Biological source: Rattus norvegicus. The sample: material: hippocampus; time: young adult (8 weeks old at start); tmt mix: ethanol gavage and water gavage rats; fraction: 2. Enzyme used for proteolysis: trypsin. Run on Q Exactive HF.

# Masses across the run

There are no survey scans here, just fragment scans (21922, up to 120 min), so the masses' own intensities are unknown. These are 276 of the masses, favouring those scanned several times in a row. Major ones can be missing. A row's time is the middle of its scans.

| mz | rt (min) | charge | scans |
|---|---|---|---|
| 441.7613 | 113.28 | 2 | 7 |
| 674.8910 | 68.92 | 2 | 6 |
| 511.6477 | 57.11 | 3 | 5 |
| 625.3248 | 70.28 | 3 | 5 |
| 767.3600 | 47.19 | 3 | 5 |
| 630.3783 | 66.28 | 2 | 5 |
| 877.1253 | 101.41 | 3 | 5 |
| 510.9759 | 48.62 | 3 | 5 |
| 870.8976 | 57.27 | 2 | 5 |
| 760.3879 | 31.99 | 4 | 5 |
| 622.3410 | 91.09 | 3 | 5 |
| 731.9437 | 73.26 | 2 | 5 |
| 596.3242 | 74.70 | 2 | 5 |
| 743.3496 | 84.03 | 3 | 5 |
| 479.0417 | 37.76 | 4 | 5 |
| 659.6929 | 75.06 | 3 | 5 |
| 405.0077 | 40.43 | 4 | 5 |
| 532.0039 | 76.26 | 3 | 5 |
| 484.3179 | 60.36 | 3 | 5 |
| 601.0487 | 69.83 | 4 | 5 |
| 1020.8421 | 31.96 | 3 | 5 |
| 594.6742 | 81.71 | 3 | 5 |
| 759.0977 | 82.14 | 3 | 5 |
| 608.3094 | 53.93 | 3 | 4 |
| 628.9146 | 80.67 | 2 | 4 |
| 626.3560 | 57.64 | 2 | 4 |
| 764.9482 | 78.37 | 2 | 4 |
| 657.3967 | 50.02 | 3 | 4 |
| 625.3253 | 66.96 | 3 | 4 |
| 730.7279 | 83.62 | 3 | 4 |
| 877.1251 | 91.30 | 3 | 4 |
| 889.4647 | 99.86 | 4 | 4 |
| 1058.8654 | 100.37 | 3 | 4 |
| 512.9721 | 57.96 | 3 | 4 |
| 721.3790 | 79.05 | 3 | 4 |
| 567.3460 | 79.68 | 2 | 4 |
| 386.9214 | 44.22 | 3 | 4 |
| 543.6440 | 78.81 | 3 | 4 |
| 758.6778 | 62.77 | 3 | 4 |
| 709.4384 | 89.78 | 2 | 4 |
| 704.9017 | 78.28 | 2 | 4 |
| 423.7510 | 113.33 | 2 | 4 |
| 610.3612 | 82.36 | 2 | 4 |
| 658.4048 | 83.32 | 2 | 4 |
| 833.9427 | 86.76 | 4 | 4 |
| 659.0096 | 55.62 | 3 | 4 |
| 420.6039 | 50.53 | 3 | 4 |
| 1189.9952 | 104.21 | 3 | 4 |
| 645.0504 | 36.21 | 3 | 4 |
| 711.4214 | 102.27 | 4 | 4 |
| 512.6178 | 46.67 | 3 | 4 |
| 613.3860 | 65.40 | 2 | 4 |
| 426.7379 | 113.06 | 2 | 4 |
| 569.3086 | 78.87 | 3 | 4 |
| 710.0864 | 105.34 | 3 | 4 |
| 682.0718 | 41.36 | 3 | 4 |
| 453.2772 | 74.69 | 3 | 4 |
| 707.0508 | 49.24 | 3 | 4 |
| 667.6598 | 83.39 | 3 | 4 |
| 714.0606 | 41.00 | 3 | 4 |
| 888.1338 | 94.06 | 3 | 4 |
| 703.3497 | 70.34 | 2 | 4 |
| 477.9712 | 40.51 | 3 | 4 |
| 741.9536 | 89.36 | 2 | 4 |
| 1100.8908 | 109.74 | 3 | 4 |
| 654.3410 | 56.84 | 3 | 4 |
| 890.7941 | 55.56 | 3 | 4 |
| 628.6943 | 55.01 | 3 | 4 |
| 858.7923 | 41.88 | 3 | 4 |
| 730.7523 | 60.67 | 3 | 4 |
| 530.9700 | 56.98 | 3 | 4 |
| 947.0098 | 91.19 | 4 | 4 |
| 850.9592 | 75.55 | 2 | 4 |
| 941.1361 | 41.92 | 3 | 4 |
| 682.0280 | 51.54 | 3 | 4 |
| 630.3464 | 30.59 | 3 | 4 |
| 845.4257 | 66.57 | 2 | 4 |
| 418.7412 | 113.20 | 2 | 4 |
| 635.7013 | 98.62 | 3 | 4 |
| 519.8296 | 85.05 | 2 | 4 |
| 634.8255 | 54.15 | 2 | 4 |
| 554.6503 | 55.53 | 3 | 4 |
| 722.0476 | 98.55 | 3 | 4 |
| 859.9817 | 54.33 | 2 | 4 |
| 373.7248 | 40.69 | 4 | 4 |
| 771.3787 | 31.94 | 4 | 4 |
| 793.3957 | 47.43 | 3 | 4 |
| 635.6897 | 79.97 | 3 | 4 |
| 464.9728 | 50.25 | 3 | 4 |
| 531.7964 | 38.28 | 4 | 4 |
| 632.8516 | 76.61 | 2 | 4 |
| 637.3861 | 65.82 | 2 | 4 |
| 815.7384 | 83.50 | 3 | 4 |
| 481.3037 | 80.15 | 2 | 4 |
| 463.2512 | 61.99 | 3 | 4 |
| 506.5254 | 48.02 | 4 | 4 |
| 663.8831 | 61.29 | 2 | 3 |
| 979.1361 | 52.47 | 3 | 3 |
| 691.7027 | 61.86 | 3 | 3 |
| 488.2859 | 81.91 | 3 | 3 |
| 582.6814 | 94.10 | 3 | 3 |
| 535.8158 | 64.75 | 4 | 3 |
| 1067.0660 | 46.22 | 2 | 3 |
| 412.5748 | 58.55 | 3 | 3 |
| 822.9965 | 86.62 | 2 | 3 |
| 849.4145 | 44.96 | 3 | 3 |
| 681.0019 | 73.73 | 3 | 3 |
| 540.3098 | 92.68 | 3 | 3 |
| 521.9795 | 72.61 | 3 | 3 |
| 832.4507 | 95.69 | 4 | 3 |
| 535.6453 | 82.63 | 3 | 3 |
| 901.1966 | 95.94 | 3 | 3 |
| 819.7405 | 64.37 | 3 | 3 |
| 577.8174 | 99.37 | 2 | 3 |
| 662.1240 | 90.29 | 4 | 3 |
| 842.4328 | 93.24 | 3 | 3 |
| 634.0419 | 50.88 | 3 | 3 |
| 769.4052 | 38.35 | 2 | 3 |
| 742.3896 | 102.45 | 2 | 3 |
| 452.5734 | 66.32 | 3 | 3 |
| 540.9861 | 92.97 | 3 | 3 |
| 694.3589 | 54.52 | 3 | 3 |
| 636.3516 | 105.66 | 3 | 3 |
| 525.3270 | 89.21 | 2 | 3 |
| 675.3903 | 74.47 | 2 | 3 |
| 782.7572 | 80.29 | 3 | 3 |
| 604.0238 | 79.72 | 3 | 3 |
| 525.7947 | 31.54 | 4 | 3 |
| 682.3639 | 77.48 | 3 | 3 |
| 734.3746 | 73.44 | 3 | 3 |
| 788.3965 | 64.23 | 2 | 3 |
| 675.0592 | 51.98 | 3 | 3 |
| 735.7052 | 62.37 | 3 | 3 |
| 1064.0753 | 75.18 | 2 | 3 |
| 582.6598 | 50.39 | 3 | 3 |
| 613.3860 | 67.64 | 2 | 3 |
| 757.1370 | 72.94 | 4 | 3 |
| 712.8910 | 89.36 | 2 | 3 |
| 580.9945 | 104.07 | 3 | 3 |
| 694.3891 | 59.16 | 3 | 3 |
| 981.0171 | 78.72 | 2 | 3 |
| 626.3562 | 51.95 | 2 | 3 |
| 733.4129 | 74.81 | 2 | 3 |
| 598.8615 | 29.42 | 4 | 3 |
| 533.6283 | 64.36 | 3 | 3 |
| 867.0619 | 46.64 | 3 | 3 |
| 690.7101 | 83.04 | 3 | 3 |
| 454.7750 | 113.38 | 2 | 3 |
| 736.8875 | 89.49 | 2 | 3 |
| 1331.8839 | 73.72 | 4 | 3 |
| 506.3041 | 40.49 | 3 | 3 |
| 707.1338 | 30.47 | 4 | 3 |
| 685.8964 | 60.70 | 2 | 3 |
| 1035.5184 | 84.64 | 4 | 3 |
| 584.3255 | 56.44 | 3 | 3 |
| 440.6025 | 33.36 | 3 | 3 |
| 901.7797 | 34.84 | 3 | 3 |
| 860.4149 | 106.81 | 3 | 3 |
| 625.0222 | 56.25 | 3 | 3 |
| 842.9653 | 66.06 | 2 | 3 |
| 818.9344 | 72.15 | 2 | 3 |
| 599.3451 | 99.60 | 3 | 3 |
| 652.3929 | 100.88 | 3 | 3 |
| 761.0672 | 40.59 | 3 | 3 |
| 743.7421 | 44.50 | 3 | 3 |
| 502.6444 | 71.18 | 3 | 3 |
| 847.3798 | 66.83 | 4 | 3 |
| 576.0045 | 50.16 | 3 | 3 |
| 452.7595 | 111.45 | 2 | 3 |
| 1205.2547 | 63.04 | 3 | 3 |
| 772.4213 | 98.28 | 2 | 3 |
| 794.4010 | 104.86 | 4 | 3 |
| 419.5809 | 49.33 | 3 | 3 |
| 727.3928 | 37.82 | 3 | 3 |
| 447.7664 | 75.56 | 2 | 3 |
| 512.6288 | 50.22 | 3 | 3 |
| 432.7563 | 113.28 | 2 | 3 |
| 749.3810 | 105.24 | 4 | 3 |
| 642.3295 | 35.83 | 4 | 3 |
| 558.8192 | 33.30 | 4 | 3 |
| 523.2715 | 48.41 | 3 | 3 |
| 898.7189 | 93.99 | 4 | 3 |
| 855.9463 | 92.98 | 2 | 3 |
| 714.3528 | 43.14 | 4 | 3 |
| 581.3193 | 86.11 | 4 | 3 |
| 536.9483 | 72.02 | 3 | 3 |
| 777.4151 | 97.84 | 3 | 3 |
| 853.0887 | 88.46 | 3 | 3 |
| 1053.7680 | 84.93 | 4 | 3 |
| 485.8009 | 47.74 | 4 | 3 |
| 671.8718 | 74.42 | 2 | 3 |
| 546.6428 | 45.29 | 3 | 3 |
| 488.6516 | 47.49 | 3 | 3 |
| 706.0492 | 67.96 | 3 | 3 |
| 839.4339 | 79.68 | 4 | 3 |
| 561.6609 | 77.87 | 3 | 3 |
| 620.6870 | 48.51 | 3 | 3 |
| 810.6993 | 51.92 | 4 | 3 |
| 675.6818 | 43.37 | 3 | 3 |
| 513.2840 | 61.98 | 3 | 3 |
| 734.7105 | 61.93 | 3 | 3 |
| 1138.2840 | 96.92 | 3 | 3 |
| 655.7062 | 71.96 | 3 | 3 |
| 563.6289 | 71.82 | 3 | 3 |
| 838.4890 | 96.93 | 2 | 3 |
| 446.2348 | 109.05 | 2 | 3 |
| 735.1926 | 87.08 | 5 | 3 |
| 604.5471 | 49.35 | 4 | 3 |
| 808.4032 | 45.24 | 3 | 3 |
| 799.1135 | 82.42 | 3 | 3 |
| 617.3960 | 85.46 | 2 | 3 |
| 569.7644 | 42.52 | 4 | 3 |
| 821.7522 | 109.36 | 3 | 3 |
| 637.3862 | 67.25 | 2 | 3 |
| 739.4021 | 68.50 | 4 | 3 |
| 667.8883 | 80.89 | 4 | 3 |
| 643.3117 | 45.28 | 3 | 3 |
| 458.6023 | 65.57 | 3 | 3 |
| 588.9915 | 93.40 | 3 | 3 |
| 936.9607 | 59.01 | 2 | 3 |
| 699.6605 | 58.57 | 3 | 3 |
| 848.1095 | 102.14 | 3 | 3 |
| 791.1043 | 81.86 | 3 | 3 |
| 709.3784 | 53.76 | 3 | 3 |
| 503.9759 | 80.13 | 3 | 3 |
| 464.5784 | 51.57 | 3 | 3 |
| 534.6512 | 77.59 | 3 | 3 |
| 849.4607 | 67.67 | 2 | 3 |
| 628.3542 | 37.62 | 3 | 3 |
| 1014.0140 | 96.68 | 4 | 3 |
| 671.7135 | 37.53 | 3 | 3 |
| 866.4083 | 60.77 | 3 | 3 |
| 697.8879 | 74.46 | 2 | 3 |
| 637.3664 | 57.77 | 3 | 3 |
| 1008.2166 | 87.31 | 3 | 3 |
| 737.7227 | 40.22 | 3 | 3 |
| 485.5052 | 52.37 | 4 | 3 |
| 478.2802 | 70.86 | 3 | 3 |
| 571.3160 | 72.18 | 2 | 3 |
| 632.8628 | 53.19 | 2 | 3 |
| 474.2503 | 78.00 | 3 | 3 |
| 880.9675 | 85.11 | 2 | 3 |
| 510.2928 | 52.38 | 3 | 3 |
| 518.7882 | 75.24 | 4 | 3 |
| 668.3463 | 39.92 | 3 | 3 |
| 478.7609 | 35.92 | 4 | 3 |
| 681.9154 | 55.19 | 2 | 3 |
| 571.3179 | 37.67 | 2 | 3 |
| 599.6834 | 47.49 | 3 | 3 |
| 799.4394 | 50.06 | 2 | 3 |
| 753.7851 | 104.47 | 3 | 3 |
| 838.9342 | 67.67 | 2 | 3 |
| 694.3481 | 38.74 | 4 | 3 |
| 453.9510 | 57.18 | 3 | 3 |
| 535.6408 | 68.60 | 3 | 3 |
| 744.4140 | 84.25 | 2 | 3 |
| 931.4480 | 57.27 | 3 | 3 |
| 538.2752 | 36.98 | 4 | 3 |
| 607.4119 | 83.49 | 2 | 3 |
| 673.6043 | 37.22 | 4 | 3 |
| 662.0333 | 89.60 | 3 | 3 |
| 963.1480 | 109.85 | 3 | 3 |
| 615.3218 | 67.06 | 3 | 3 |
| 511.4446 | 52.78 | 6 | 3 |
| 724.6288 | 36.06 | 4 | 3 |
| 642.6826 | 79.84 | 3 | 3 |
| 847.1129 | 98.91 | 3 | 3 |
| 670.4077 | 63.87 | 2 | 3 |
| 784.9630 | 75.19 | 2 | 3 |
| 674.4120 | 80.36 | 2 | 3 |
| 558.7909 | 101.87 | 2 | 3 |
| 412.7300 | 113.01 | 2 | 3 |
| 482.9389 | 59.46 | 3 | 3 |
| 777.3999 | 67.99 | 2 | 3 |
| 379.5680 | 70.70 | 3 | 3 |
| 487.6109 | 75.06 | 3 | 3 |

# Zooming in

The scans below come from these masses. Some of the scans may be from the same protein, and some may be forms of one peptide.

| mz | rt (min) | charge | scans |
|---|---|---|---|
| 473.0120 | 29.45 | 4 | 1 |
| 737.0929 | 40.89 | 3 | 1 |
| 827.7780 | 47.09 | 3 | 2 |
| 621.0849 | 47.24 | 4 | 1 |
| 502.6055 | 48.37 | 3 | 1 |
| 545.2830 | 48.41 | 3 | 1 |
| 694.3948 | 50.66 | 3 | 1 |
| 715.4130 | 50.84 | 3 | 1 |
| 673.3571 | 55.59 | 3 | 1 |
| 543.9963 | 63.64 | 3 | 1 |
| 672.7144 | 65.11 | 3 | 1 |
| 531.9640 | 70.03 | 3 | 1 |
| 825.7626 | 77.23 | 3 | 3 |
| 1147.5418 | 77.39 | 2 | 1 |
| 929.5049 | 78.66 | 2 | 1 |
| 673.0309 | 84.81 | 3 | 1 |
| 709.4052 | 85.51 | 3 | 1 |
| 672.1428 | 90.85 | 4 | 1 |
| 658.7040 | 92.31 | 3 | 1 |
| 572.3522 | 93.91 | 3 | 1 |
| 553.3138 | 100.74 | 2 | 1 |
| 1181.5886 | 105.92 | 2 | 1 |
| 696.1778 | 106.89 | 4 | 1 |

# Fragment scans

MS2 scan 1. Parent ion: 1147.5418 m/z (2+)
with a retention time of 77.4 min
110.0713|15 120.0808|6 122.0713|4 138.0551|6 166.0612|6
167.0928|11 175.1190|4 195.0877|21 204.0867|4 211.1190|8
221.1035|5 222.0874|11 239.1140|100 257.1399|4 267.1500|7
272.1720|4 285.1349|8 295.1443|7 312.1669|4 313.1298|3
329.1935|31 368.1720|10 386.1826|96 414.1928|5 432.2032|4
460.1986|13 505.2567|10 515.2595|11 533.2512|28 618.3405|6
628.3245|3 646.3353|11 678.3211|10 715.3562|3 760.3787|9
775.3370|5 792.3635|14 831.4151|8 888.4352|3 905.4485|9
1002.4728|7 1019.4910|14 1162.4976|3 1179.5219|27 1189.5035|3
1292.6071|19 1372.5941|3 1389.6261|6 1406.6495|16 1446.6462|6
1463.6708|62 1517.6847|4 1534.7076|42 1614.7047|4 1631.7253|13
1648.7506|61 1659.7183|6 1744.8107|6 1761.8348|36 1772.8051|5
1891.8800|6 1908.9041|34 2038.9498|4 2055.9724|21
Peak labels: 175.1190 y1 | 272.1720 y2 | 329.1935 y3 | 515.2595 y5 | 678.3211 y6 | 792.3635 y7 | 905.4485 y8 | 1019.4910 y9 | 1179.5219 y10 | 1292.6071 y11 | 1406.6495 y12 | 1463.6708 y13 | 1534.7076 y14 | 1648.7506 y15 | 1761.8348 y16 | 1908.9041 y17 | 2055.9724 y18 | 239.1140 b2 | 386.1826 b3 | 533.2512 b4 | 646.3353 b5 | 760.3787 b6 | 831.4151 b7 | 888.4352 b8 | 1002.4728 b9 | 1389.6261 b12 | 312.1669 y3-NH3 | 775.3370 y7-NH3 | 1162.4976 y10-NH3 | 1446.6462 y13-NH3 | 1517.6847 y14-NH3 | 1631.7253 y15-NH3 | 1744.8107 y16-NH3 | 1891.8800 y17-NH3 | 2038.9498 y18-NH3 | 221.1035 b2-H2O | 368.1720 b3-H2O | 628.3245 b5-H2O | 211.1190 a2 | 505.2567 a4 | 618.3405 a5 | 257.1399 HF-CO internal | 267.1500 FF-CO internal | 285.1349 HF internal | 295.1443 FF internal | 432.2032 HFF internal | 110.0713 immonium H | 120.0808 immonium F
Shortlist: {"THFFLNAGNLC[Carbamidomethyl]NLNYGEGPR": "99%"}

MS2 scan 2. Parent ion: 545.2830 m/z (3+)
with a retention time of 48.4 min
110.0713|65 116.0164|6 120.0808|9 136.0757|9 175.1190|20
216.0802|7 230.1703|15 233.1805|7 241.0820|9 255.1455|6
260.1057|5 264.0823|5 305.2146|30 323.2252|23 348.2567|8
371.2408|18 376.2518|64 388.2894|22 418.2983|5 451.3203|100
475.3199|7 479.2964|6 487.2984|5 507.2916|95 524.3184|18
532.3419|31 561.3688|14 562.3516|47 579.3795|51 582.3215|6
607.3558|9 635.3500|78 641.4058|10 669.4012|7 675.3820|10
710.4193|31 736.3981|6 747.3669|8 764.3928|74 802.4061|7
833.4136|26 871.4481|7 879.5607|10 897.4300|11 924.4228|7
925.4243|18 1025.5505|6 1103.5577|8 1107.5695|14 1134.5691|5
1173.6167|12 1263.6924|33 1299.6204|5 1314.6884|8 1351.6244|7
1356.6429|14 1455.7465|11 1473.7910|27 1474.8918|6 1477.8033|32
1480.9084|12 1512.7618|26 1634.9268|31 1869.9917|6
Peak labels: 451.3203 y1 | 579.3795 y2 | 710.4193 y3 | 376.2518 b1 | 507.2916 b2 | 635.3500 b3 | 764.3928 b4 | 924.4228 b5 | 561.3688 y2-H2O | 562.3516 y2-NH3 | 747.3669 b4-NH3 | 348.2567 a1 | 479.2964 a2 | 607.3558 a3 | 736.3981 a4 | 260.1057 MQ internal | 305.2146 intact tag
Shortlist: {"[TMTpro]-AMQEC[Carbamidomethyl]MQK[TMTpro]": "99%"}

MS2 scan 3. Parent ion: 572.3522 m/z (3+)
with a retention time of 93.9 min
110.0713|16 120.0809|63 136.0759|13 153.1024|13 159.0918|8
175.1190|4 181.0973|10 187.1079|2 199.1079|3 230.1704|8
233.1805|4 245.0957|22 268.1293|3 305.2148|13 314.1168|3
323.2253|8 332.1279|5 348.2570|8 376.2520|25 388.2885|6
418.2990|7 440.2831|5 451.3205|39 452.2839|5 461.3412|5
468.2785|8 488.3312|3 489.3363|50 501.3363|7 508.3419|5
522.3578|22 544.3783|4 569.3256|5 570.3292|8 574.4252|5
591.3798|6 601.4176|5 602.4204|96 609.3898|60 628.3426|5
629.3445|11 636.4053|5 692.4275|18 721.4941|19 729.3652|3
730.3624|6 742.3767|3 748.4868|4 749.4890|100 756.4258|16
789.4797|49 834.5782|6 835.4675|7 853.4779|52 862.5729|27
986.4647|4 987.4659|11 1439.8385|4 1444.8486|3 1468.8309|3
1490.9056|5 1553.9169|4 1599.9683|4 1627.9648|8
Peak labels: 451.3205 y1 | 522.3578 y2 | 609.3898 y3 | 756.4258 y4 | 853.4779 y5 | 376.2520 b1 | 489.3363 b2 | 602.4204 b3 | 749.4890 b4 | 862.5729 b5 | 591.3798 y3-H2O | 692.4275 y4-CH4SO | 789.4797 y5-CH4SO | 835.4675 y5-H2O | 348.2570 a1 | 461.3412 a2 | 574.4252 a3 | 721.4941 a4 | 834.5782 a5 | 245.0957 PM[Oxidation] internal | 314.1168 PM[Oxidation]S-H2O internal | 332.1279 PM[Oxidation]S internal | 120.0809 immonium F | 305.2148 intact tag
Shortlist: {"[TMTpro]-AILFLPM[Oxidation]SAK[TMTpro]": "99%"}

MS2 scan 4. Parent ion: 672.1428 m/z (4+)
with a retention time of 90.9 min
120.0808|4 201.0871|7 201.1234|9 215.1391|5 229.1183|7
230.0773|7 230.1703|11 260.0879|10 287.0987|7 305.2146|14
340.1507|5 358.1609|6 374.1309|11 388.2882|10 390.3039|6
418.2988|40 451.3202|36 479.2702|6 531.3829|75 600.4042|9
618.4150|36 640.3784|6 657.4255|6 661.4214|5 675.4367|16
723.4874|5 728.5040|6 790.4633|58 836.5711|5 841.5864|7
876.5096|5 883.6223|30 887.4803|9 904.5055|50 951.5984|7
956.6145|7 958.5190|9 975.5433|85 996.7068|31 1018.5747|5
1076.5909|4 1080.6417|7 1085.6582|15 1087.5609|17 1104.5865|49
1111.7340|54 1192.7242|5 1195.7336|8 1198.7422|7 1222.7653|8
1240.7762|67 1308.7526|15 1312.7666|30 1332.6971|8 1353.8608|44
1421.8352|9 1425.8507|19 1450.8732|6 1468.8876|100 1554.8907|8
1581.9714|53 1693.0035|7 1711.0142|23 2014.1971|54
Peak labels: 451.3202 y1 | 883.6223 y2 | 996.7068 y3 | 1111.7340 y4 | 1240.7762 y5 | 1353.8608 y6 | 1468.8876 y7 | 1581.9714 y8 | 1711.0142 y9 | 418.2988 b1 | 531.3829 b2 | 618.4150 b3 | 675.4367 b4 | 790.4633 b5 | 904.5055 b6 | 975.5433 b7 | 1104.5865 b8 | 1332.6971 b10 | 1222.7653 y5-H2O | 1450.8732 y7-H2O | 1693.0035 y9-H2O | 600.4042 b3-H2O | 657.4255 b4-H2O | 887.4803 b6-NH3 | 958.5190 b7-NH3 | 1087.5609 b8-NH3 | 390.3039 a1 | 876.5096 a6 | 1076.5909 a8 | 201.0871 AE internal | 201.1234 IS internal | 229.1183 ID internal | 230.0773 DN internal | 260.0879 SGD internal | 287.0987 GDN internal | 340.1507 EID-H2O internal | 358.1609 EID internal | 374.1309 SGDN internal | 661.4214 DLK[TMTpro] internal | 305.2146 intact tag
Shortlist: {"[TMTpro]-LISGDNAEIDLEDLK[TMTpro]K[TMTpro]": "99%"}

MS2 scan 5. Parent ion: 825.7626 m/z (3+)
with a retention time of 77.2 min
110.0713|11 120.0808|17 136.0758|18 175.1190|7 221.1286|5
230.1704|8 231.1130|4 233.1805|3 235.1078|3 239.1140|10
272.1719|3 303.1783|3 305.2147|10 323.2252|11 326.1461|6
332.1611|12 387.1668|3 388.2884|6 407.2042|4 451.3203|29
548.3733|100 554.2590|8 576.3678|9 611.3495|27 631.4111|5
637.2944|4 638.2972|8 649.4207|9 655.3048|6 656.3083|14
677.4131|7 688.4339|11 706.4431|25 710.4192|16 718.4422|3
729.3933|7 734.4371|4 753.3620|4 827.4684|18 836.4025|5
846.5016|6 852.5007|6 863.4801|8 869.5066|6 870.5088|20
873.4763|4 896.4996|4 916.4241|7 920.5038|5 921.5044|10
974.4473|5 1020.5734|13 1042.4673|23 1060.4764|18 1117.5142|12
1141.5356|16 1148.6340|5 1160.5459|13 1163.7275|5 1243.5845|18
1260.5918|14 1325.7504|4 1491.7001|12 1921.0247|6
Peak labels: 451.3203 y1 | 548.3733 y2 | 677.4131 y3 | 734.4371 b3 | 611.3495 b8 2+ | 706.4431 a3 | 305.2147 intact tag
Shortlist: {"[TMTpro]-LC[Carbamidomethyl]RSILSSM[Oxidation]DAEN[Deamidated]EPK[TMTpro]": "40%", "[TMTpro]-LC[Carbamidomethyl]RSILSSM[Oxidation]DAENEPK[TMTpro] isolated at M+1": "10%", "another sequence or form": "50%"}

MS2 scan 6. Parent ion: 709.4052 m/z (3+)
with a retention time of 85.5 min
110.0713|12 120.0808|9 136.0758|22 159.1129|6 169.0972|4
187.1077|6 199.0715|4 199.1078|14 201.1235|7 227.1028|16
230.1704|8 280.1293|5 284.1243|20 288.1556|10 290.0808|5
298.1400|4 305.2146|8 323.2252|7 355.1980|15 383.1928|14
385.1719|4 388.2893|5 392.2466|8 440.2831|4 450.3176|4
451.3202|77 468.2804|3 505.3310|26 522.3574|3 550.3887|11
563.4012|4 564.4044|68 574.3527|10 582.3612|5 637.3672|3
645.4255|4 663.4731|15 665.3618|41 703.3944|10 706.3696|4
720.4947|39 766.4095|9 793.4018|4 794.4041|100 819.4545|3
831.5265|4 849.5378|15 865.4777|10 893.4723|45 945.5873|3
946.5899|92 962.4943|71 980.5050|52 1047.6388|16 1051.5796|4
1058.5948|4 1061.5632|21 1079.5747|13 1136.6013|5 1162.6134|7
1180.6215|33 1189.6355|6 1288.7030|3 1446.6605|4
Peak labels: 451.3202 y1 | 564.4044 y2 | 663.4731 y3 | 720.4947 y4 | 849.5378 y5 | 946.5899 y6 | 1047.6388 y7 | 392.2466 b1 | 505.3310 b2 | 665.3618 b3 | 794.4041 b4 | 893.4723 b5 | 980.5050 b6 | 1079.5747 b7 | 1180.6215 b8 | 831.5265 y5-H2O | 962.4943 b6-H2O | 1061.5632 b7-H2O | 1162.6134 b8-H2O | 637.3672 a3 | 766.4095 a4 | 865.4777 a5 | 1051.5796 a7 | 159.1129 VS-CO internal | 169.0972 VS-H2O internal | 187.1077 VS internal | 199.1078 TP internal | 201.1235 VT internal | 227.1028 PE internal | 284.1243 PEG internal | 288.1556 SVT internal | 290.0808 C[Carbamidomethyl]E internal | 383.1928 PEGV internal | 385.1719 TPEG internal | 305.2146 intact tag
Shortlist: {"[TMTpro]-SLC[Carbamidomethyl]EVSVTPEGVIK[TMTpro]": "99%"}

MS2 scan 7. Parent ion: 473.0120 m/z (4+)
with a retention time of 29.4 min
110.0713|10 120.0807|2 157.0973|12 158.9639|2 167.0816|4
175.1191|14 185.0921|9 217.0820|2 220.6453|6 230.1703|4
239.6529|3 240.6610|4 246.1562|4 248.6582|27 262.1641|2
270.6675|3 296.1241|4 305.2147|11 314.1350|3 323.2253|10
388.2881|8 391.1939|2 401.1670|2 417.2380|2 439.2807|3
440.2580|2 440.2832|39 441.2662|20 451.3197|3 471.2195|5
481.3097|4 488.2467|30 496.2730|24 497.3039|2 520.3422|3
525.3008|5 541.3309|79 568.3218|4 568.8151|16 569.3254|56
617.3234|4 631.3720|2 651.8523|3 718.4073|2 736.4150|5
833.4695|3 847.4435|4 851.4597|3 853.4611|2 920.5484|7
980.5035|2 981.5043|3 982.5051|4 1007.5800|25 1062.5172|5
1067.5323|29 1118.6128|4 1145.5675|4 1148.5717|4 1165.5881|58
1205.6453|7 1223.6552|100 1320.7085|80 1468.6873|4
Peak labels: 175.1191 y1 | 391.1939 y3 | 488.2467 y4 | 920.5484 y5 | 1007.5800 y6 | 568.8151 y7 2+ | 1223.6552 y8 | 1320.7085 y9 | 569.3254 b2 | 471.2195 y4-NH3 | 1118.6128 y7-H2O | 1205.6453 y8-H2O | 651.8523 y9-H2O 2+ | 541.3309 a2 | 157.0973 PS-CO internal | 167.0816 PS-H2O internal | 185.0921 PS internal | 217.0820 SE internal | 296.1241 PSE-H2O internal | 314.1350 PSE internal | 401.1670 PSES internal | 520.3422 SK[TMTpro] internal | 736.4150 SESK[TMTpro] internal | 833.4695 PSESK[TMTpro] internal | 305.2147 intact tag
Shortlist: {"[TMTpro]-TYPSESK[TMTpro]PSER": "99%"}

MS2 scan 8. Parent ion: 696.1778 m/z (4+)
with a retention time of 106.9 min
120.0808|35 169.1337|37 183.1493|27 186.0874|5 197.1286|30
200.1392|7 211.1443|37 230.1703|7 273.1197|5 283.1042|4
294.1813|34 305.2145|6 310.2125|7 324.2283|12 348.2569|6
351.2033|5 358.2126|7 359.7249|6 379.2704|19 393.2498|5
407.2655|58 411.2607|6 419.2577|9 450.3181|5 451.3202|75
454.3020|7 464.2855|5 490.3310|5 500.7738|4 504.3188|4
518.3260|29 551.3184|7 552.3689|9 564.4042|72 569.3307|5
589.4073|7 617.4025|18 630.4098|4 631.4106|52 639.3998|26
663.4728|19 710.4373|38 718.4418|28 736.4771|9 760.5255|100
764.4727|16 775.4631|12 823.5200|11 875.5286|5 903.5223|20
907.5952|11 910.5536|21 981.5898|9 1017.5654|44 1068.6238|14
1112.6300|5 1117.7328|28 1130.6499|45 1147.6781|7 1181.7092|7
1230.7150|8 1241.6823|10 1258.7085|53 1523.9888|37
Peak labels: 451.3202 y1 | 564.4042 y2 | 663.4728 y3 | 760.5255 y4 | 907.5952 y5 | 454.3020 y5 2+ | 1117.7328 y7 | 1523.9888 y11 | 419.2577 b1 | 518.3260 b2 | 631.4106 b3 | 718.4418 b4 | 775.4631 b5 | 903.5223 b6 | 1017.5654 b7 | 1130.6499 b8 | 1258.7085 b9 | 1112.6300 b8-H2O | 1241.6823 b9-NH3 | 490.3310 a2 | 875.5286 a6 | 1230.7150 a9 | 169.1337 PV-CO internal | 183.1493 IP-CO internal | 186.0874 GQ internal | 197.1286 PV internal | 211.1443 IP internal | 273.1197 SGQ internal | 294.1813 PPV internal | 310.2125 PVI internal | 324.2283 IPL internal | 358.2126 PLF internal | 407.2655 PPVI internal | 504.3188 PPVIP internal | 617.4025 PPVIPL internal | 120.0808 immonium F | 305.2145 intact tag
Shortlist: {"[TMTpro]-NVLSGQNLQPPVIPLFPVIK[TMTpro]": "99%"}

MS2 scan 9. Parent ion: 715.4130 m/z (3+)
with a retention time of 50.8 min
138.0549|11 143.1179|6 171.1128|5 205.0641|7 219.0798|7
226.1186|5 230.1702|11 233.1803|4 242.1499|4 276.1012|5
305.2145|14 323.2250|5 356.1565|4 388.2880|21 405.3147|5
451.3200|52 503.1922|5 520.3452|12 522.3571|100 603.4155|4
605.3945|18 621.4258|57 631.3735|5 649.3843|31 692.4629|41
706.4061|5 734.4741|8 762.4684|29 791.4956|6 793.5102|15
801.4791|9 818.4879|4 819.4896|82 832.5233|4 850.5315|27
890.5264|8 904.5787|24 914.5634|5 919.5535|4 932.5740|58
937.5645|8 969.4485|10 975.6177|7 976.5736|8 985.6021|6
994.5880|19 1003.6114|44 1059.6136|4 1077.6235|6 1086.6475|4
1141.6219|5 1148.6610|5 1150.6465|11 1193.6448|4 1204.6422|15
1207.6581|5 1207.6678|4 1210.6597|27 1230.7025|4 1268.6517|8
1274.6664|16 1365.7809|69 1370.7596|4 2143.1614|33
Peak labels: 451.3200 y1 | 522.3571 y2 | 621.4258 y3 | 692.4629 y4 | 793.5102 y5 | 850.5315 y6 | 937.5645 y7 | 994.5880 y8 | 1141.6219 y9 | 520.3452 b2 | 649.3843 b3 | 762.4684 b4 | 819.4896 b5 | 932.5740 b6 | 1003.6114 b7 | 1150.6465 b8 | 1207.6678 b9 | 603.4155 y3-H2O | 832.5233 y6-H2O | 919.5535 y7-H2O | 976.5736 y8-H2O | 1077.6235 y9-CH4SO | 1148.6610 y10-CH4SO | 631.3735 b3-H2O | 801.4791 b5-H2O | 914.5634 b6-H2O | 985.6021 b7-H2O | 1086.6475 b8-CH4SO | 1230.7025 b10-CH4SO | 405.3147 a1 | 734.4741 a4 | 791.4956 a5 | 904.5787 a6 | 975.6177 a7 | 143.1179 IG-CO internal | 171.1128 IG internal | 205.0641 M[Oxidation]G internal | 219.0798 AM[Oxidation] internal | 242.1499 GIA internal | 276.1012 AM[Oxidation]G internal | 305.2145 intact tag
Shortlist: {"K[TMTpro]SEIGIAM[Oxidation]GSGTAVAK[TMTpro]": "98%"}

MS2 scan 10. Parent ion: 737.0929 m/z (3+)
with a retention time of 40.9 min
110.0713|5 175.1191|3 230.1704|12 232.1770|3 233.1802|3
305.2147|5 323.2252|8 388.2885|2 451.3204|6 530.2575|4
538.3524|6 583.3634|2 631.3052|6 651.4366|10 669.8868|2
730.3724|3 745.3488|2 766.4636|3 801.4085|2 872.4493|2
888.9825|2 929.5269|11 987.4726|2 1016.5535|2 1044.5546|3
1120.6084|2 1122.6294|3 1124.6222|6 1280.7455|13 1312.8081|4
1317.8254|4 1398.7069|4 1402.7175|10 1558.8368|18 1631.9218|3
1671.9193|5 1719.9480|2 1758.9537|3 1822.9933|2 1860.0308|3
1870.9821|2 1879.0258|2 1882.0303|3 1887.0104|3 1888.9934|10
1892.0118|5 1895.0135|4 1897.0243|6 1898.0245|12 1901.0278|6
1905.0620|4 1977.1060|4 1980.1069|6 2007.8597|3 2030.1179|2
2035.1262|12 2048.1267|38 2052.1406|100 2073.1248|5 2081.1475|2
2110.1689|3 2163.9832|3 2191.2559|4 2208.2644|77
Peak labels: 451.3204 y1 | 538.3524 y2 | 651.4366 y3 | 766.4636 y4 | 929.5269 y5 | 1044.5546 y6 | 1719.9480 y9 | 888.9825 y10 2+ | 583.3634 b5 2+ | 1280.7455 b6 | 1558.8368 b8 | 1671.9193 b9 | 1758.9537 b10 | 305.2147 intact tag
Shortlist: {"K[TMTpro]GNK[TMTpro]EDYDLSK[TMTpro]": "75%", "[TMTpro]-KGNK[TMTpro]EDYDLSK[TMTpro]": "25%"}

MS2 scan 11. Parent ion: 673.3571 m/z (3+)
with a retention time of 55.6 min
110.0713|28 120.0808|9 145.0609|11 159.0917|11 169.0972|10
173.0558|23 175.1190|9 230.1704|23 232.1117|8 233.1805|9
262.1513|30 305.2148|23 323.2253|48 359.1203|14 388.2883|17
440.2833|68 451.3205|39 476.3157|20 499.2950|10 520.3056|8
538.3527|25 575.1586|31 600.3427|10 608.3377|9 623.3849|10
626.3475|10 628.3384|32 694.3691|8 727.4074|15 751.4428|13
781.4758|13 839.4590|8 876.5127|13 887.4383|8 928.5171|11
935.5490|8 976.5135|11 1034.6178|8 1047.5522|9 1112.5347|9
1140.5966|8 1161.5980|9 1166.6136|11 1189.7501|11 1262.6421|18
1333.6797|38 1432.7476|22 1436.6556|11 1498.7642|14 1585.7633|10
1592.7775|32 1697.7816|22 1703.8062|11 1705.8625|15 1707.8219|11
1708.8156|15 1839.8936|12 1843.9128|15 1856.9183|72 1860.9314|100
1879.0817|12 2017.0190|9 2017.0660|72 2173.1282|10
Peak labels: -
Shortlist: unidentified

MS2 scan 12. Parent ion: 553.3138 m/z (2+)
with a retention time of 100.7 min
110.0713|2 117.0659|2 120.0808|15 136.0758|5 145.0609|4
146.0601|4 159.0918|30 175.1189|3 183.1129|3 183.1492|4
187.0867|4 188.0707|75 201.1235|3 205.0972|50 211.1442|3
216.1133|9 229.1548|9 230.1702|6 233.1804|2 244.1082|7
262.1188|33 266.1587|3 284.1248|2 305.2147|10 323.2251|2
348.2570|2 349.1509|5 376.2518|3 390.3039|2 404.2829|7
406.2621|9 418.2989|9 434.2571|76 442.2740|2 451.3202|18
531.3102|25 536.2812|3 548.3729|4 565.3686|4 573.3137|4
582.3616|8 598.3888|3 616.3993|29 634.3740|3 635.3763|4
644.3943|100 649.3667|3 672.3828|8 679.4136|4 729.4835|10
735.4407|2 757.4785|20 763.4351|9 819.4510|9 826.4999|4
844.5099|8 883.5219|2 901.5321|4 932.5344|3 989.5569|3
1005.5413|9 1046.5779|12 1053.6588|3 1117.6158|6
Peak labels: 205.0972 y1 | 262.1188 y2 | 349.1509 y3 | 434.2571 b1 | 531.3102 b2 | 644.3943 b3 | 757.4785 b4 | 844.5099 b5 | 901.5321 b6 | 187.0867 y1-H2O | 244.1082 y2-H2O | 826.4999 b5-H2O | 883.5219 b6-H2O | 406.2621 a1 | 616.3993 a3 | 729.4835 a4 | 117.0659 SG-CO internal | 145.0609 SG internal | 183.1129 IS-H2O internal | 183.1492 PL-CO internal | 201.1235 IS internal | 211.1442 PL internal | 159.0918 immonium W | 305.2147 intact tag
Shortlist: {"[TMTpro]-EPLISGW": "99%"}

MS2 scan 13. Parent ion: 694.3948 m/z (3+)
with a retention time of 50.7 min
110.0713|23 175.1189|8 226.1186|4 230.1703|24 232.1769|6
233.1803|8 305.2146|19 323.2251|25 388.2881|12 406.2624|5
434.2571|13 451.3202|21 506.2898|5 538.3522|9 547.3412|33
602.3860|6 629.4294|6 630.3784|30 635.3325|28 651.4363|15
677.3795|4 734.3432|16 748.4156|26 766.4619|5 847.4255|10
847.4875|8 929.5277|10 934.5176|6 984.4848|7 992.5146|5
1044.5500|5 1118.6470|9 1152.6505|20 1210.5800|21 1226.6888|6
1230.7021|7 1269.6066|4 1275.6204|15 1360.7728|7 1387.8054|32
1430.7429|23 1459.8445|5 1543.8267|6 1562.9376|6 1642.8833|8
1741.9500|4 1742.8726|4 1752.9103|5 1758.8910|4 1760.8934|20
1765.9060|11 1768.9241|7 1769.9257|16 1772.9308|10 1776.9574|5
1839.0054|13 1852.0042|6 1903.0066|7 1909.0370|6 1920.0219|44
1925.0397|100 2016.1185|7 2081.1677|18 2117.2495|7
Peak labels: 451.3202 y1 | 538.3522 y2 | 651.4363 y3 | 766.4619 y4 | 929.5277 y5 | 1044.5500 y6 | 1152.6505 b5 | 1430.7429 b7 | 1543.8267 b8 | 2081.1677 precursor | 305.2146 intact tag
Shortlist: {"[TMTpro]-GNK[TMTpro]EDYDLSK[TMTpro]": "90%"}

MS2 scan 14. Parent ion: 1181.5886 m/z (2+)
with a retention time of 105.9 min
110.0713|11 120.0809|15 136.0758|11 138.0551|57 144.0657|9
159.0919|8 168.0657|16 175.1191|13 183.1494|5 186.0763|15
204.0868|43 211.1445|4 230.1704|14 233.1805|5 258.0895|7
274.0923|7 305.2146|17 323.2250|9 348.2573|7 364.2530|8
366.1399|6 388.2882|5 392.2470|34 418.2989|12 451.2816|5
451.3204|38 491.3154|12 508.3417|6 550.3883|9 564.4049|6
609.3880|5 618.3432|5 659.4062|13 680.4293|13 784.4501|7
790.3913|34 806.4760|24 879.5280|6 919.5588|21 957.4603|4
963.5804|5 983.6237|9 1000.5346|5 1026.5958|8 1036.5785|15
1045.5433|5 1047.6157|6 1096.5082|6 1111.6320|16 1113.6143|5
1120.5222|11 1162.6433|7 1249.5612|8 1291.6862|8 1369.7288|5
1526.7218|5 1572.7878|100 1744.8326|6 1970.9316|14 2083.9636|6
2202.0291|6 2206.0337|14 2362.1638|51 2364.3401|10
Peak labels: 175.1191 y1 | 957.4603 y7 | 1120.5222 y8 | 1249.5612 y9 | 1572.7878 y12 | 1744.8326 y14 | 1970.9316 y16 | 392.2470 b1 | 618.3432 b3 | 790.3913 b5 | 1000.5346 b7 | 1113.6143 b8 | 364.2530 a1 | 2362.1638 precursor | 120.0809 immonium F | 136.0758 immonium Y | 159.0919 immonium W | 305.2146 intact tag
Shortlist: {"[TMTpro]-SPEGDPLLEYSTFNFWR": "99%"}

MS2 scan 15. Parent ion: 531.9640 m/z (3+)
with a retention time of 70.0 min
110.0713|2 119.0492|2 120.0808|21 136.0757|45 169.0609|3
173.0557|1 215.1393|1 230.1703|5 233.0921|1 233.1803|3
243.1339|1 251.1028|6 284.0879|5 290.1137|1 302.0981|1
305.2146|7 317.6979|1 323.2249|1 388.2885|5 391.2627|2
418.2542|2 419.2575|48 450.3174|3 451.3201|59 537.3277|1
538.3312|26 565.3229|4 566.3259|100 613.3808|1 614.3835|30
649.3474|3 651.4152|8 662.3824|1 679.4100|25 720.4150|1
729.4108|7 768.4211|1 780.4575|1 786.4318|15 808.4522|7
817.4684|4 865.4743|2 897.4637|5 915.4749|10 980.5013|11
Peak labels: 451.3201 y1 | 614.3835 y2 | 729.4108 y3 | 786.4318 y4 | 915.4749 y5 | 419.2575 b1 | 566.3259 b2 | 679.4100 b3 | 808.4522 b4 | 865.4743 b5 | 980.5013 b6 | 768.4211 y4-H2O | 897.4637 y5-H2O | 662.3824 b3-NH3 | 391.2627 a1 | 538.3312 a2 | 651.4152 a3 | 780.4575 a4 | 173.0557 GD internal | 215.1393 IE-CO internal | 243.1339 IE internal | 284.0879 EGD-H2O internal | 302.0981 EGD internal | 120.0808 immonium F | 136.0757 immonium Y | 305.2146 intact tag
Shortlist: {"[TMTpro]-NFIEGDYK[TMTpro]": "99%"}

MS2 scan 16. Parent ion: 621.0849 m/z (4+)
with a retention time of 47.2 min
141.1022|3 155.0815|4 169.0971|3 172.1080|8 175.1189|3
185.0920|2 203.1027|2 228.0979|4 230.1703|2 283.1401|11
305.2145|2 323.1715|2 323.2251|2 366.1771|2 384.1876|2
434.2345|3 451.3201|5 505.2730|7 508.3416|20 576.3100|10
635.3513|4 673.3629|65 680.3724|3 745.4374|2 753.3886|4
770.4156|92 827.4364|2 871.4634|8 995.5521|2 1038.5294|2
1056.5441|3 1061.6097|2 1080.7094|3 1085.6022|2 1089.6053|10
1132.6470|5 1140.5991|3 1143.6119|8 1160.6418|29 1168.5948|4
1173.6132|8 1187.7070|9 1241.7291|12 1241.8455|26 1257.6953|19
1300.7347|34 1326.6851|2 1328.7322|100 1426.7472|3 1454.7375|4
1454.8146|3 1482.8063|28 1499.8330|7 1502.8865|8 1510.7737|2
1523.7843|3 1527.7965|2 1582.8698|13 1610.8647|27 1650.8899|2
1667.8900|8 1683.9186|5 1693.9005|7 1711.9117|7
Peak labels: 175.1189 y1 | 434.2345 y4 | 505.2730 y5 | 576.3100 y6 | 673.3629 y7 | 770.4156 y8 | 871.4634 y9 | 1056.5441 y11 | 1089.6053 b7 | 1160.6418 b8 | 1257.6953 b9 | 1328.7322 b10 | 1482.8063 b12 | 1610.8647 b13 | 1711.9117 b14 | 753.3886 y8-NH3 | 1038.5294 y11-H2O | 745.4374 b4-NH3 | 1143.6119 b8-NH3 | 1693.9005 b14-H2O | 1061.6097 a7 | 1132.6470 a8 | 1300.7347 a10 | 1454.8146 a12 | 1582.8698 a13 | 1683.9186 a14 | 141.1022 AP-CO internal | 155.0815 PG internal | 169.0971 AP internal | 283.1401 PGQ internal | 323.1715 PAPG internal | 384.1876 PGQT internal | 305.2145 intact tag
Shortlist: {"[TMTpro]-MVARPTEAPAPGQTPPAATASR": "99%"}

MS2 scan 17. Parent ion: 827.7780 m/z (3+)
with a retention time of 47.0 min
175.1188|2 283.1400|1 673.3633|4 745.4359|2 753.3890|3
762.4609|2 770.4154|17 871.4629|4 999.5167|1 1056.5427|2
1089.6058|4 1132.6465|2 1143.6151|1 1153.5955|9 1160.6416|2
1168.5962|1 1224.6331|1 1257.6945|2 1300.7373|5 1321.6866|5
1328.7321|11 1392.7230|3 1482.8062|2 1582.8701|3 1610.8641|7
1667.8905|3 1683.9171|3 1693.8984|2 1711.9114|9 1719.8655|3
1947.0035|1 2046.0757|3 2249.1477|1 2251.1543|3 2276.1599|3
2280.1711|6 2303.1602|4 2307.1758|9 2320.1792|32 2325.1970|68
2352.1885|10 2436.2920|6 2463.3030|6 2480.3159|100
The same neutral mass as scan 16, at another charge and at about the same time. The peaks in common include scan 16's b12, b13, b14, y1, y7, y8, y9 and y11.
Peak labels: 175.1188 y1 | 673.3633 y7 | 770.4154 y8 | 871.4629 y9 | 999.5167 y10 | 1056.5427 y11 | 1153.5955 y12 | 1224.6331 y13 | 1321.6866 y14 | 1392.7230 y15 | 1719.8655 y18 | 1947.0035 y20 | 2046.0757 y21 | 762.4609 b4 | 1089.6058 b7 | 1160.6416 b8 | 1257.6945 b9 | 1328.7321 b10 | 1482.8062 b12 | 1610.8641 b13 | 1711.9114 b14 | 753.3890 y8-NH3 | 745.4359 b4-NH3 | 1143.6151 b8-NH3 | 1693.8984 b14-H2O | 1132.6465 a8 | 1300.7373 a10 | 1582.8701 a13 | 1683.9171 a14 | 283.1400 PGQ internal
Shortlist: {"[TMTpro]-MVARPTEAPAPGQTPPAATASR": "99%"}

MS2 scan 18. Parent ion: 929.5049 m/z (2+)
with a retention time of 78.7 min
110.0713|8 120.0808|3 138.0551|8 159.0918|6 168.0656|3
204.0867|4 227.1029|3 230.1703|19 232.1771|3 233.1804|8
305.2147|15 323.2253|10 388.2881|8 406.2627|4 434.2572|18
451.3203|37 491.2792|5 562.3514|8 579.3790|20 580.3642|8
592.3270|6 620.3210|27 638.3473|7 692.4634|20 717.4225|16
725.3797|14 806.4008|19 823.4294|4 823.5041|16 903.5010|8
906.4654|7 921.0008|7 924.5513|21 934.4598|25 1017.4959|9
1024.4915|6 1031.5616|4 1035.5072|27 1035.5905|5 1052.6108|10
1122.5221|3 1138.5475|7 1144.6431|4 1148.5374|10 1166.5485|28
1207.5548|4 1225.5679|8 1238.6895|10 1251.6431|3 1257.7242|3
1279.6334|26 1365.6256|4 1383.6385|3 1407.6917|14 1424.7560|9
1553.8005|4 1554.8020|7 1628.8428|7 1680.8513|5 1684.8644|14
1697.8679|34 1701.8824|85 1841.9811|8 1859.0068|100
Peak labels: 451.3203 y1 | 579.3790 y2 | 692.4634 y3 | 823.5041 y4 | 924.5513 y5 | 1052.6108 y6 | 1238.6895 y7 | 1424.7560 y9 | 434.2572 b1 | 491.2792 b2 | 620.3210 b3 | 806.4008 b4 | 934.4598 b5 | 1035.5072 b6 | 1166.5485 b7 | 1279.6334 b8 | 1407.6917 b9 | 562.3514 y2-NH3 | 1035.5905 y6-NH3 | 1017.4959 b6-H2O | 1148.5374 b7-H2O | 406.2627 a1 | 592.3270 a3 | 906.4654 a5 | 1138.5475 a7 | 1251.6431 a8 | 921.0008 precursor-NH3 2+ | 159.0918 immonium W | 305.2147 intact tag
Shortlist: {"[TMTpro]-EGEWQTMIQK[TMTpro]": "99%"}

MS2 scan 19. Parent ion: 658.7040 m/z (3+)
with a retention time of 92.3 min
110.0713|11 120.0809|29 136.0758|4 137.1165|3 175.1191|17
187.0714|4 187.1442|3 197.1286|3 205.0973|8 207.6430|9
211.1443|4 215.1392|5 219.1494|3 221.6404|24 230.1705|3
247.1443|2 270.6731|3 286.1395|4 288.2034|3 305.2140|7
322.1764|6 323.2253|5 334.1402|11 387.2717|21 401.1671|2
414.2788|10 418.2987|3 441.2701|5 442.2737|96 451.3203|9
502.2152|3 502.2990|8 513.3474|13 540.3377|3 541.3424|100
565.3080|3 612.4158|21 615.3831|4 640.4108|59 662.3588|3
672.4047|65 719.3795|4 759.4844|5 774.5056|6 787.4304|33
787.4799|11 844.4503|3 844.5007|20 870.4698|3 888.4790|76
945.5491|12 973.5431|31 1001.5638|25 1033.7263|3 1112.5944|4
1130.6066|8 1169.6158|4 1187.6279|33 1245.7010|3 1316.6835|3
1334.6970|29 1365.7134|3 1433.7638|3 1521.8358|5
Peak labels: 175.1191 y1 | 288.2034 y2 | 387.2717 y3 | 502.2990 y4 | 615.3831 y5 | 672.4047 y6 | 787.4304 y7 | 888.4790 y8 | 1001.5638 y9 | 1130.6066 y10 | 1187.6279 y11 | 1334.6970 y12 | 1433.7638 y13 | 442.2737 b1 | 221.6404 b1 2+ | 541.3424 b2 | 640.4108 b3 | 787.4799 b4 | 844.5007 b5 | 973.5431 b6 | 870.4698 y8-H2O | 1112.5944 y10-H2O | 1169.6158 y11-H2O | 1316.6835 y12-H2O | 414.2788 a1 | 513.3474 a2 | 612.4158 a3 | 759.4844 a4 | 945.5491 a6 | 187.0714 GE internal | 187.1442 IT-CO internal | 197.1286 IT-H2O internal | 205.0973 FG internal | 215.1392 IT internal | 219.1494 VF-CO internal | 247.1443 VF internal | 286.1395 DGL internal | 334.1402 FGE internal | 401.1671 DGLD internal | 441.2701 LDVL internal | 110.0713 immonium H | 120.0809 immonium F | 305.2140 intact tag
Shortlist: {"[TMTpro]-HVVFGEITDGLDVLR": "99%"}

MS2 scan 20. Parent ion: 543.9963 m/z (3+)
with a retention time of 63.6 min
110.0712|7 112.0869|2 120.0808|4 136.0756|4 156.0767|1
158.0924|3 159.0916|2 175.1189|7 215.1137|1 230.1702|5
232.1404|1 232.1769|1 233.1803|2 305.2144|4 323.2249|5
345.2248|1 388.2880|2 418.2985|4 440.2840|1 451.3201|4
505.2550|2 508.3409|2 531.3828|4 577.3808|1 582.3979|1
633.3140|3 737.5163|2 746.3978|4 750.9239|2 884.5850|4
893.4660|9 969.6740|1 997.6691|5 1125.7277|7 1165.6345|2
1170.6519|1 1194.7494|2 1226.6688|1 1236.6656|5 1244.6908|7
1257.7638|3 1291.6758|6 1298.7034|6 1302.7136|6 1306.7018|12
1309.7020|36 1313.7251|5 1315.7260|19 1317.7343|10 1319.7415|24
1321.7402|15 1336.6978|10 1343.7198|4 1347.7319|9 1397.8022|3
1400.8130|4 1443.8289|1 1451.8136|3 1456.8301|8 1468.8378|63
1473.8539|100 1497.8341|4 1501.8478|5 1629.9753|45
Peak labels: 175.1189 y1 | 232.1404 y2 | 345.2248 y3 | 505.2550 y4 | 633.3140 y5 | 746.3978 y6 | 893.4660 y7 | 737.5163 b1 | 884.5850 b2 | 997.6691 b3 | 1125.7277 b4 | 158.0924 y1-NH3 | 215.1137 y2-NH3 | 969.6740 a3 | 1629.9753 precursor | 112.0869 immonium R-NH3 | 120.0808 immonium F | 305.2144 intact tag
Shortlist: {"[TMTpro]-K[TMTpro]FLQC[Carbamidomethyl]LGR": "90%"}

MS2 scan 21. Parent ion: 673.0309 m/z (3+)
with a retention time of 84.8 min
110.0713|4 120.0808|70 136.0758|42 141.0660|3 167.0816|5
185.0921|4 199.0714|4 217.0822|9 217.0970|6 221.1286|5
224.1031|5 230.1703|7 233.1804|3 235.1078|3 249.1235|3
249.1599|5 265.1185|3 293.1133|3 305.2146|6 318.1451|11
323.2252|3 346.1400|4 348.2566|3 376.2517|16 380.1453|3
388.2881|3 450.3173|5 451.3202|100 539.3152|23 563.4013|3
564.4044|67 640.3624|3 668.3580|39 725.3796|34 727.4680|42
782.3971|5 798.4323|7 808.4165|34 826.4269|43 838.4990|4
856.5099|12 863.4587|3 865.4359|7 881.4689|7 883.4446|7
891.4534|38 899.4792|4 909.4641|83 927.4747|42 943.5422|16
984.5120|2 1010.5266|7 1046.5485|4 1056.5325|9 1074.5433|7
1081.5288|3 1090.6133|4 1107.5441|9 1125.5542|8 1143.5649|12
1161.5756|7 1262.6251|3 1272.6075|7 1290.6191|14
Peak labels: 451.3202 y1 | 564.4044 y2 | 727.4680 y3 | 856.5099 y4 | 943.5422 y5 | 1090.6133 y6 | 376.2517 b1 | 539.3152 b2 | 668.3580 b3 | 725.3796 b4 | 826.4269 b5 | 927.4747 b6 | 1074.5433 b7 | 1161.5756 b8 | 1290.6191 b9 | 838.4990 y4-H2O | 808.4165 b5-H2O | 909.4641 b6-H2O | 1056.5325 b7-H2O | 1143.5649 b8-H2O | 1272.6075 b9-H2O | 348.2566 a1 | 640.3624 a3 | 798.4323 a5 | 899.4792 a6 | 1046.5485 a7 | 1262.6251 a9 | 199.0714 SE-H2O internal | 217.0822 SE internal | 217.0970 FS-H2O internal | 221.1286 TF-CO internal | 235.1078 FS internal | 249.1235 TF internal | 265.1185 YE-CO internal | 293.1133 YE internal | 380.1453 SEY internal | 120.0808 immonium F | 136.0758 immonium Y | 305.2146 intact tag
Shortlist: {"[TMTpro]-AYEGTTFSEYLK[TMTpro]": "99%"}

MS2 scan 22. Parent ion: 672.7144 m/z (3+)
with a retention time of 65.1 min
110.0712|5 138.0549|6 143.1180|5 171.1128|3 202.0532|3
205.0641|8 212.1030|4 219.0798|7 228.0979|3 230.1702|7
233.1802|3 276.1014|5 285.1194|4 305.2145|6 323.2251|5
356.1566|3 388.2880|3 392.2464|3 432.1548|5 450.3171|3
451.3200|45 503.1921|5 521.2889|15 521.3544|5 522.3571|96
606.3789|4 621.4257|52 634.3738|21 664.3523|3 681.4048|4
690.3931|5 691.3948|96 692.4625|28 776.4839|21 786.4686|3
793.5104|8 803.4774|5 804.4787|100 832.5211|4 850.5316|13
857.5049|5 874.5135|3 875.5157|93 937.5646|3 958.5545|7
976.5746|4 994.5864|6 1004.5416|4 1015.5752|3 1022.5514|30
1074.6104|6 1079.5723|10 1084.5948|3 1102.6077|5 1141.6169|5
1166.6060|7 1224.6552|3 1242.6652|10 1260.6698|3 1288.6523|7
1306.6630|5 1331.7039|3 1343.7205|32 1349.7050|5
Against scan 9, this peptide measures about 128.10 Da lighter. The peaks in common include that scan's y2, y3, y4, y5, y6, y7, y8 and y9. Moved by the same mass: scan 9's b2 to 392.2464 (b1 here), b3 to 521.2889 (b2 here), b4 to 634.3738 (b3 here), b5 to 691.3948 (b4 here), b6 to 804.4787 (b5 here).
Peak labels: 451.3200 y1 | 522.3571 y2 | 621.4257 y3 | 692.4625 y4 | 793.5104 y5 | 850.5316 y6 | 937.5646 y7 | 994.5864 y8 | 1141.6169 y9 | 392.2464 b1 | 521.2889 b2 | 634.3738 b3 | 691.3948 b4 | 804.4787 b5 | 875.5157 b6 | 1022.5514 b7 | 1079.5723 b8 | 1166.6060 b9 | 776.4839 y5-NH3 | 832.5211 y6-H2O | 976.5746 y8-H2O | 786.4686 b5-H2O | 857.5049 b6-H2O | 958.5545 b7-CH4SO | 1004.5416 b7-H2O | 1015.5752 b8-CH4SO | 1102.6077 b9-CH4SO | 1260.6698 b11-CH4SO | 1306.6630 b11-H2O | 1331.7039 b12-CH4SO | 606.3789 a3 | 143.1180 IG-CO internal | 171.1128 IG internal | 205.0641 M[Oxidation]G internal | 219.0798 AM[Oxidation] internal | 276.1014 AM[Oxidation]G internal | 305.2145 intact tag
Shortlist: {"[TMTpro]-SEIGIAM[Oxidation]GSGTAVAK[TMTpro]": "99%"}

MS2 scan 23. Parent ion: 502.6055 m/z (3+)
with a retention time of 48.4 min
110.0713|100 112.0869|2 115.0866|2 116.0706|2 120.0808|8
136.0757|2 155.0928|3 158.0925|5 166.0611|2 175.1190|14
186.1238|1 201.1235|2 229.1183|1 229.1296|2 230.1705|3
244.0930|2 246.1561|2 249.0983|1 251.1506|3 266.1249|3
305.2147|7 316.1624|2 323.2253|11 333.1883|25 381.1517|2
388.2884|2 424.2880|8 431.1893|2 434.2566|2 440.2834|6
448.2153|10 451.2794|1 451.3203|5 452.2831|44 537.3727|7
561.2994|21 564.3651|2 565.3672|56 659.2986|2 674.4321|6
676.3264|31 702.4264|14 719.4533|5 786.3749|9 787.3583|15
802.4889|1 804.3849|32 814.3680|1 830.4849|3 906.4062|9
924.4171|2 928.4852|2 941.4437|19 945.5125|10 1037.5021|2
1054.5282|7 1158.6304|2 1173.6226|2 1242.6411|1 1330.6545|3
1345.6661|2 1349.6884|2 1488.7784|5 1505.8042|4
Peak labels: 175.1190 y1 | 246.1561 y2 | 333.1883 y3 | 448.2153 y4 | 561.2994 y5 | 676.3264 y6 | 804.3849 y7 | 941.4437 y8 | 1054.5282 y9 | 452.2831 b1 | 565.3672 b2 | 702.4264 b3 | 830.4849 b4 | 945.5125 b5 | 1173.6226 b7 | 158.0925 y1-NH3 | 229.1296 y2-NH3 | 316.1624 y3-NH3 | 431.1893 y4-NH3 | 659.2986 y6-NH3 | 786.3749 y7-H2O | 787.3583 y7-NH3 | 924.4171 y8-NH3 | 1037.5021 y9-NH3 | 928.4852 b5-NH3 | 1242.6411 b8-H2O | 424.2880 a1 | 537.3727 a2 | 674.4321 a3 | 802.4889 a4 | 1505.8042 precursor | 201.1235 DI-CO internal | 229.1183 DI internal | 244.0930 QD internal | 251.1506 LH internal | 266.1249 HQ internal | 381.1517 HQD internal | 110.0713 immonium H | 112.0869 immonium R-NH3 | 120.0808 immonium F | 305.2147 intact tag
Shortlist: {"[TMTpro]-FLHQDIDSAR": "99%"}

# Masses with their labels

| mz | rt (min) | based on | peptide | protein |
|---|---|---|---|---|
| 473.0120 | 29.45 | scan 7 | [TMTpro]-TYPSESK[TMTpro]PSER | Scg3 |
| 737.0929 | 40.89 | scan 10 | K[TMTpro]GNK[TMTpro]EDYDLSK[TMTpro] (site uncertain) | Scg3 |
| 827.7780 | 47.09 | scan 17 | [TMTpro]-MVARPTEAPAPGQTPPAATASR | Rapgef2 |
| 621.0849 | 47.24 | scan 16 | [TMTpro]-MVARPTEAPAPGQTPPAATASR | Rapgef2 |
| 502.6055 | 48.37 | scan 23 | [TMTpro]-FLHQDIDSAR | Igf2r |
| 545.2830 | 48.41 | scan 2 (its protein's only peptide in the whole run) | [TMTpro]-AMQEC[Carbamidomethyl]MQK[TMTpro] | Chchd4 (rests on one peptide) |
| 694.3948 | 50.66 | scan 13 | [TMTpro]-GNK[TMTpro]EDYDLSK[TMTpro] | Scg3 |
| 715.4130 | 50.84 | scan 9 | K[TMTpro]SEIGIAM[Oxidation]GSGTAVAK[TMTpro] | Atp2a2 |
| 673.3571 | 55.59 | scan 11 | unlabelled | - |
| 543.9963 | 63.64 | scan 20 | [TMTpro]-K[TMTpro]FLQC[Carbamidomethyl]LGR | Chm |
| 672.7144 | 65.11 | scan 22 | [TMTpro]-SEIGIAM[Oxidation]GSGTAVAK[TMTpro] | Atp2a2 |
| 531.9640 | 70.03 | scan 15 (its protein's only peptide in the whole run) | [TMTpro]-NFIEGDYK[TMTpro] | Sh3glb1 (rests on one peptide) |
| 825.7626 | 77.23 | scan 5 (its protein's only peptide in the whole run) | [TMTpro]-LC[Carbamidomethyl]RSILSSM[Oxidation]DAEN[Deamidated]EPK[TMTpro] (only a guess) | Ube3b, if the peptide is right (rests on one peptide) |
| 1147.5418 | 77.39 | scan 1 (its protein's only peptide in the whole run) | THFFLNAGNLC[Carbamidomethyl]NLNYGEGPR | Samm50 (rests on one peptide) |
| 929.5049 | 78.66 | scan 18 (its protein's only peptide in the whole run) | [TMTpro]-EGEWQTMIQK[TMTpro] | Ranbp9 (rests on one peptide) |
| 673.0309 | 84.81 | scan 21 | [TMTpro]-AYEGTTFSEYLK[TMTpro] | Chm |
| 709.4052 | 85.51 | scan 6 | [TMTpro]-SLC[Carbamidomethyl]EVSVTPEGVIK[TMTpro] | Rapgef2 |
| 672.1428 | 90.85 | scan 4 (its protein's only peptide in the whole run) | [TMTpro]-LISGDNAEIDLEDLK[TMTpro]K[TMTpro] | Ube3b (rests on one peptide) |
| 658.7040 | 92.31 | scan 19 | [TMTpro]-HVVFGEITDGLDVLR | Ppie |
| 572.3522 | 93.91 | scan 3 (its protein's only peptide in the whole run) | [TMTpro]-AILFLPM[Oxidation]SAK[TMTpro] | Fgf2 (rests on one peptide) |
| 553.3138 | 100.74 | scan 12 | [TMTpro]-EPLISGW | Atp2a2 (or a close relative) |
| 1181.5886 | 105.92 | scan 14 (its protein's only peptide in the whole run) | [TMTpro]-SPEGDPLLEYSTFNFWR | Mllt11 (rests on one peptide) |
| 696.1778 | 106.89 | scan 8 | [TMTpro]-NVLSGQNLQPPVIPLFPVIK[TMTpro] | Rapgef2 |

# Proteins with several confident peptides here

- Scans 6, 8, 16 and 17: 3 peptides of Rap guanine nucleotide exchange factor 2 (Rapgef2, F1M386). These scans cover residues 651-664, 855-874 and 1436-1457 of its 1496 residues.
- Scans 7, 10 and 13: 3 peptides of Secretogranin-3 (Scg3, F1M7L6). These scans cover residues 60-70 and 428-438 of its 471 residues.
- Scans 9, 12 and 22: 3 peptides of Sarcoplasmic/endoplasmic reticulum calcium ATPase 2 (Atp2a2, P11507). These scans cover residues 712-727 and 825-831 of its 1043 residues. 1 of the peptides could also come from a close relative.
- Scans 20 and 21: 2 peptides of Rab proteins geranylgeranyltransferase component A 1 (Chm, P37727). These scans cover residues 311-322 and 357-364 of its 650 residues.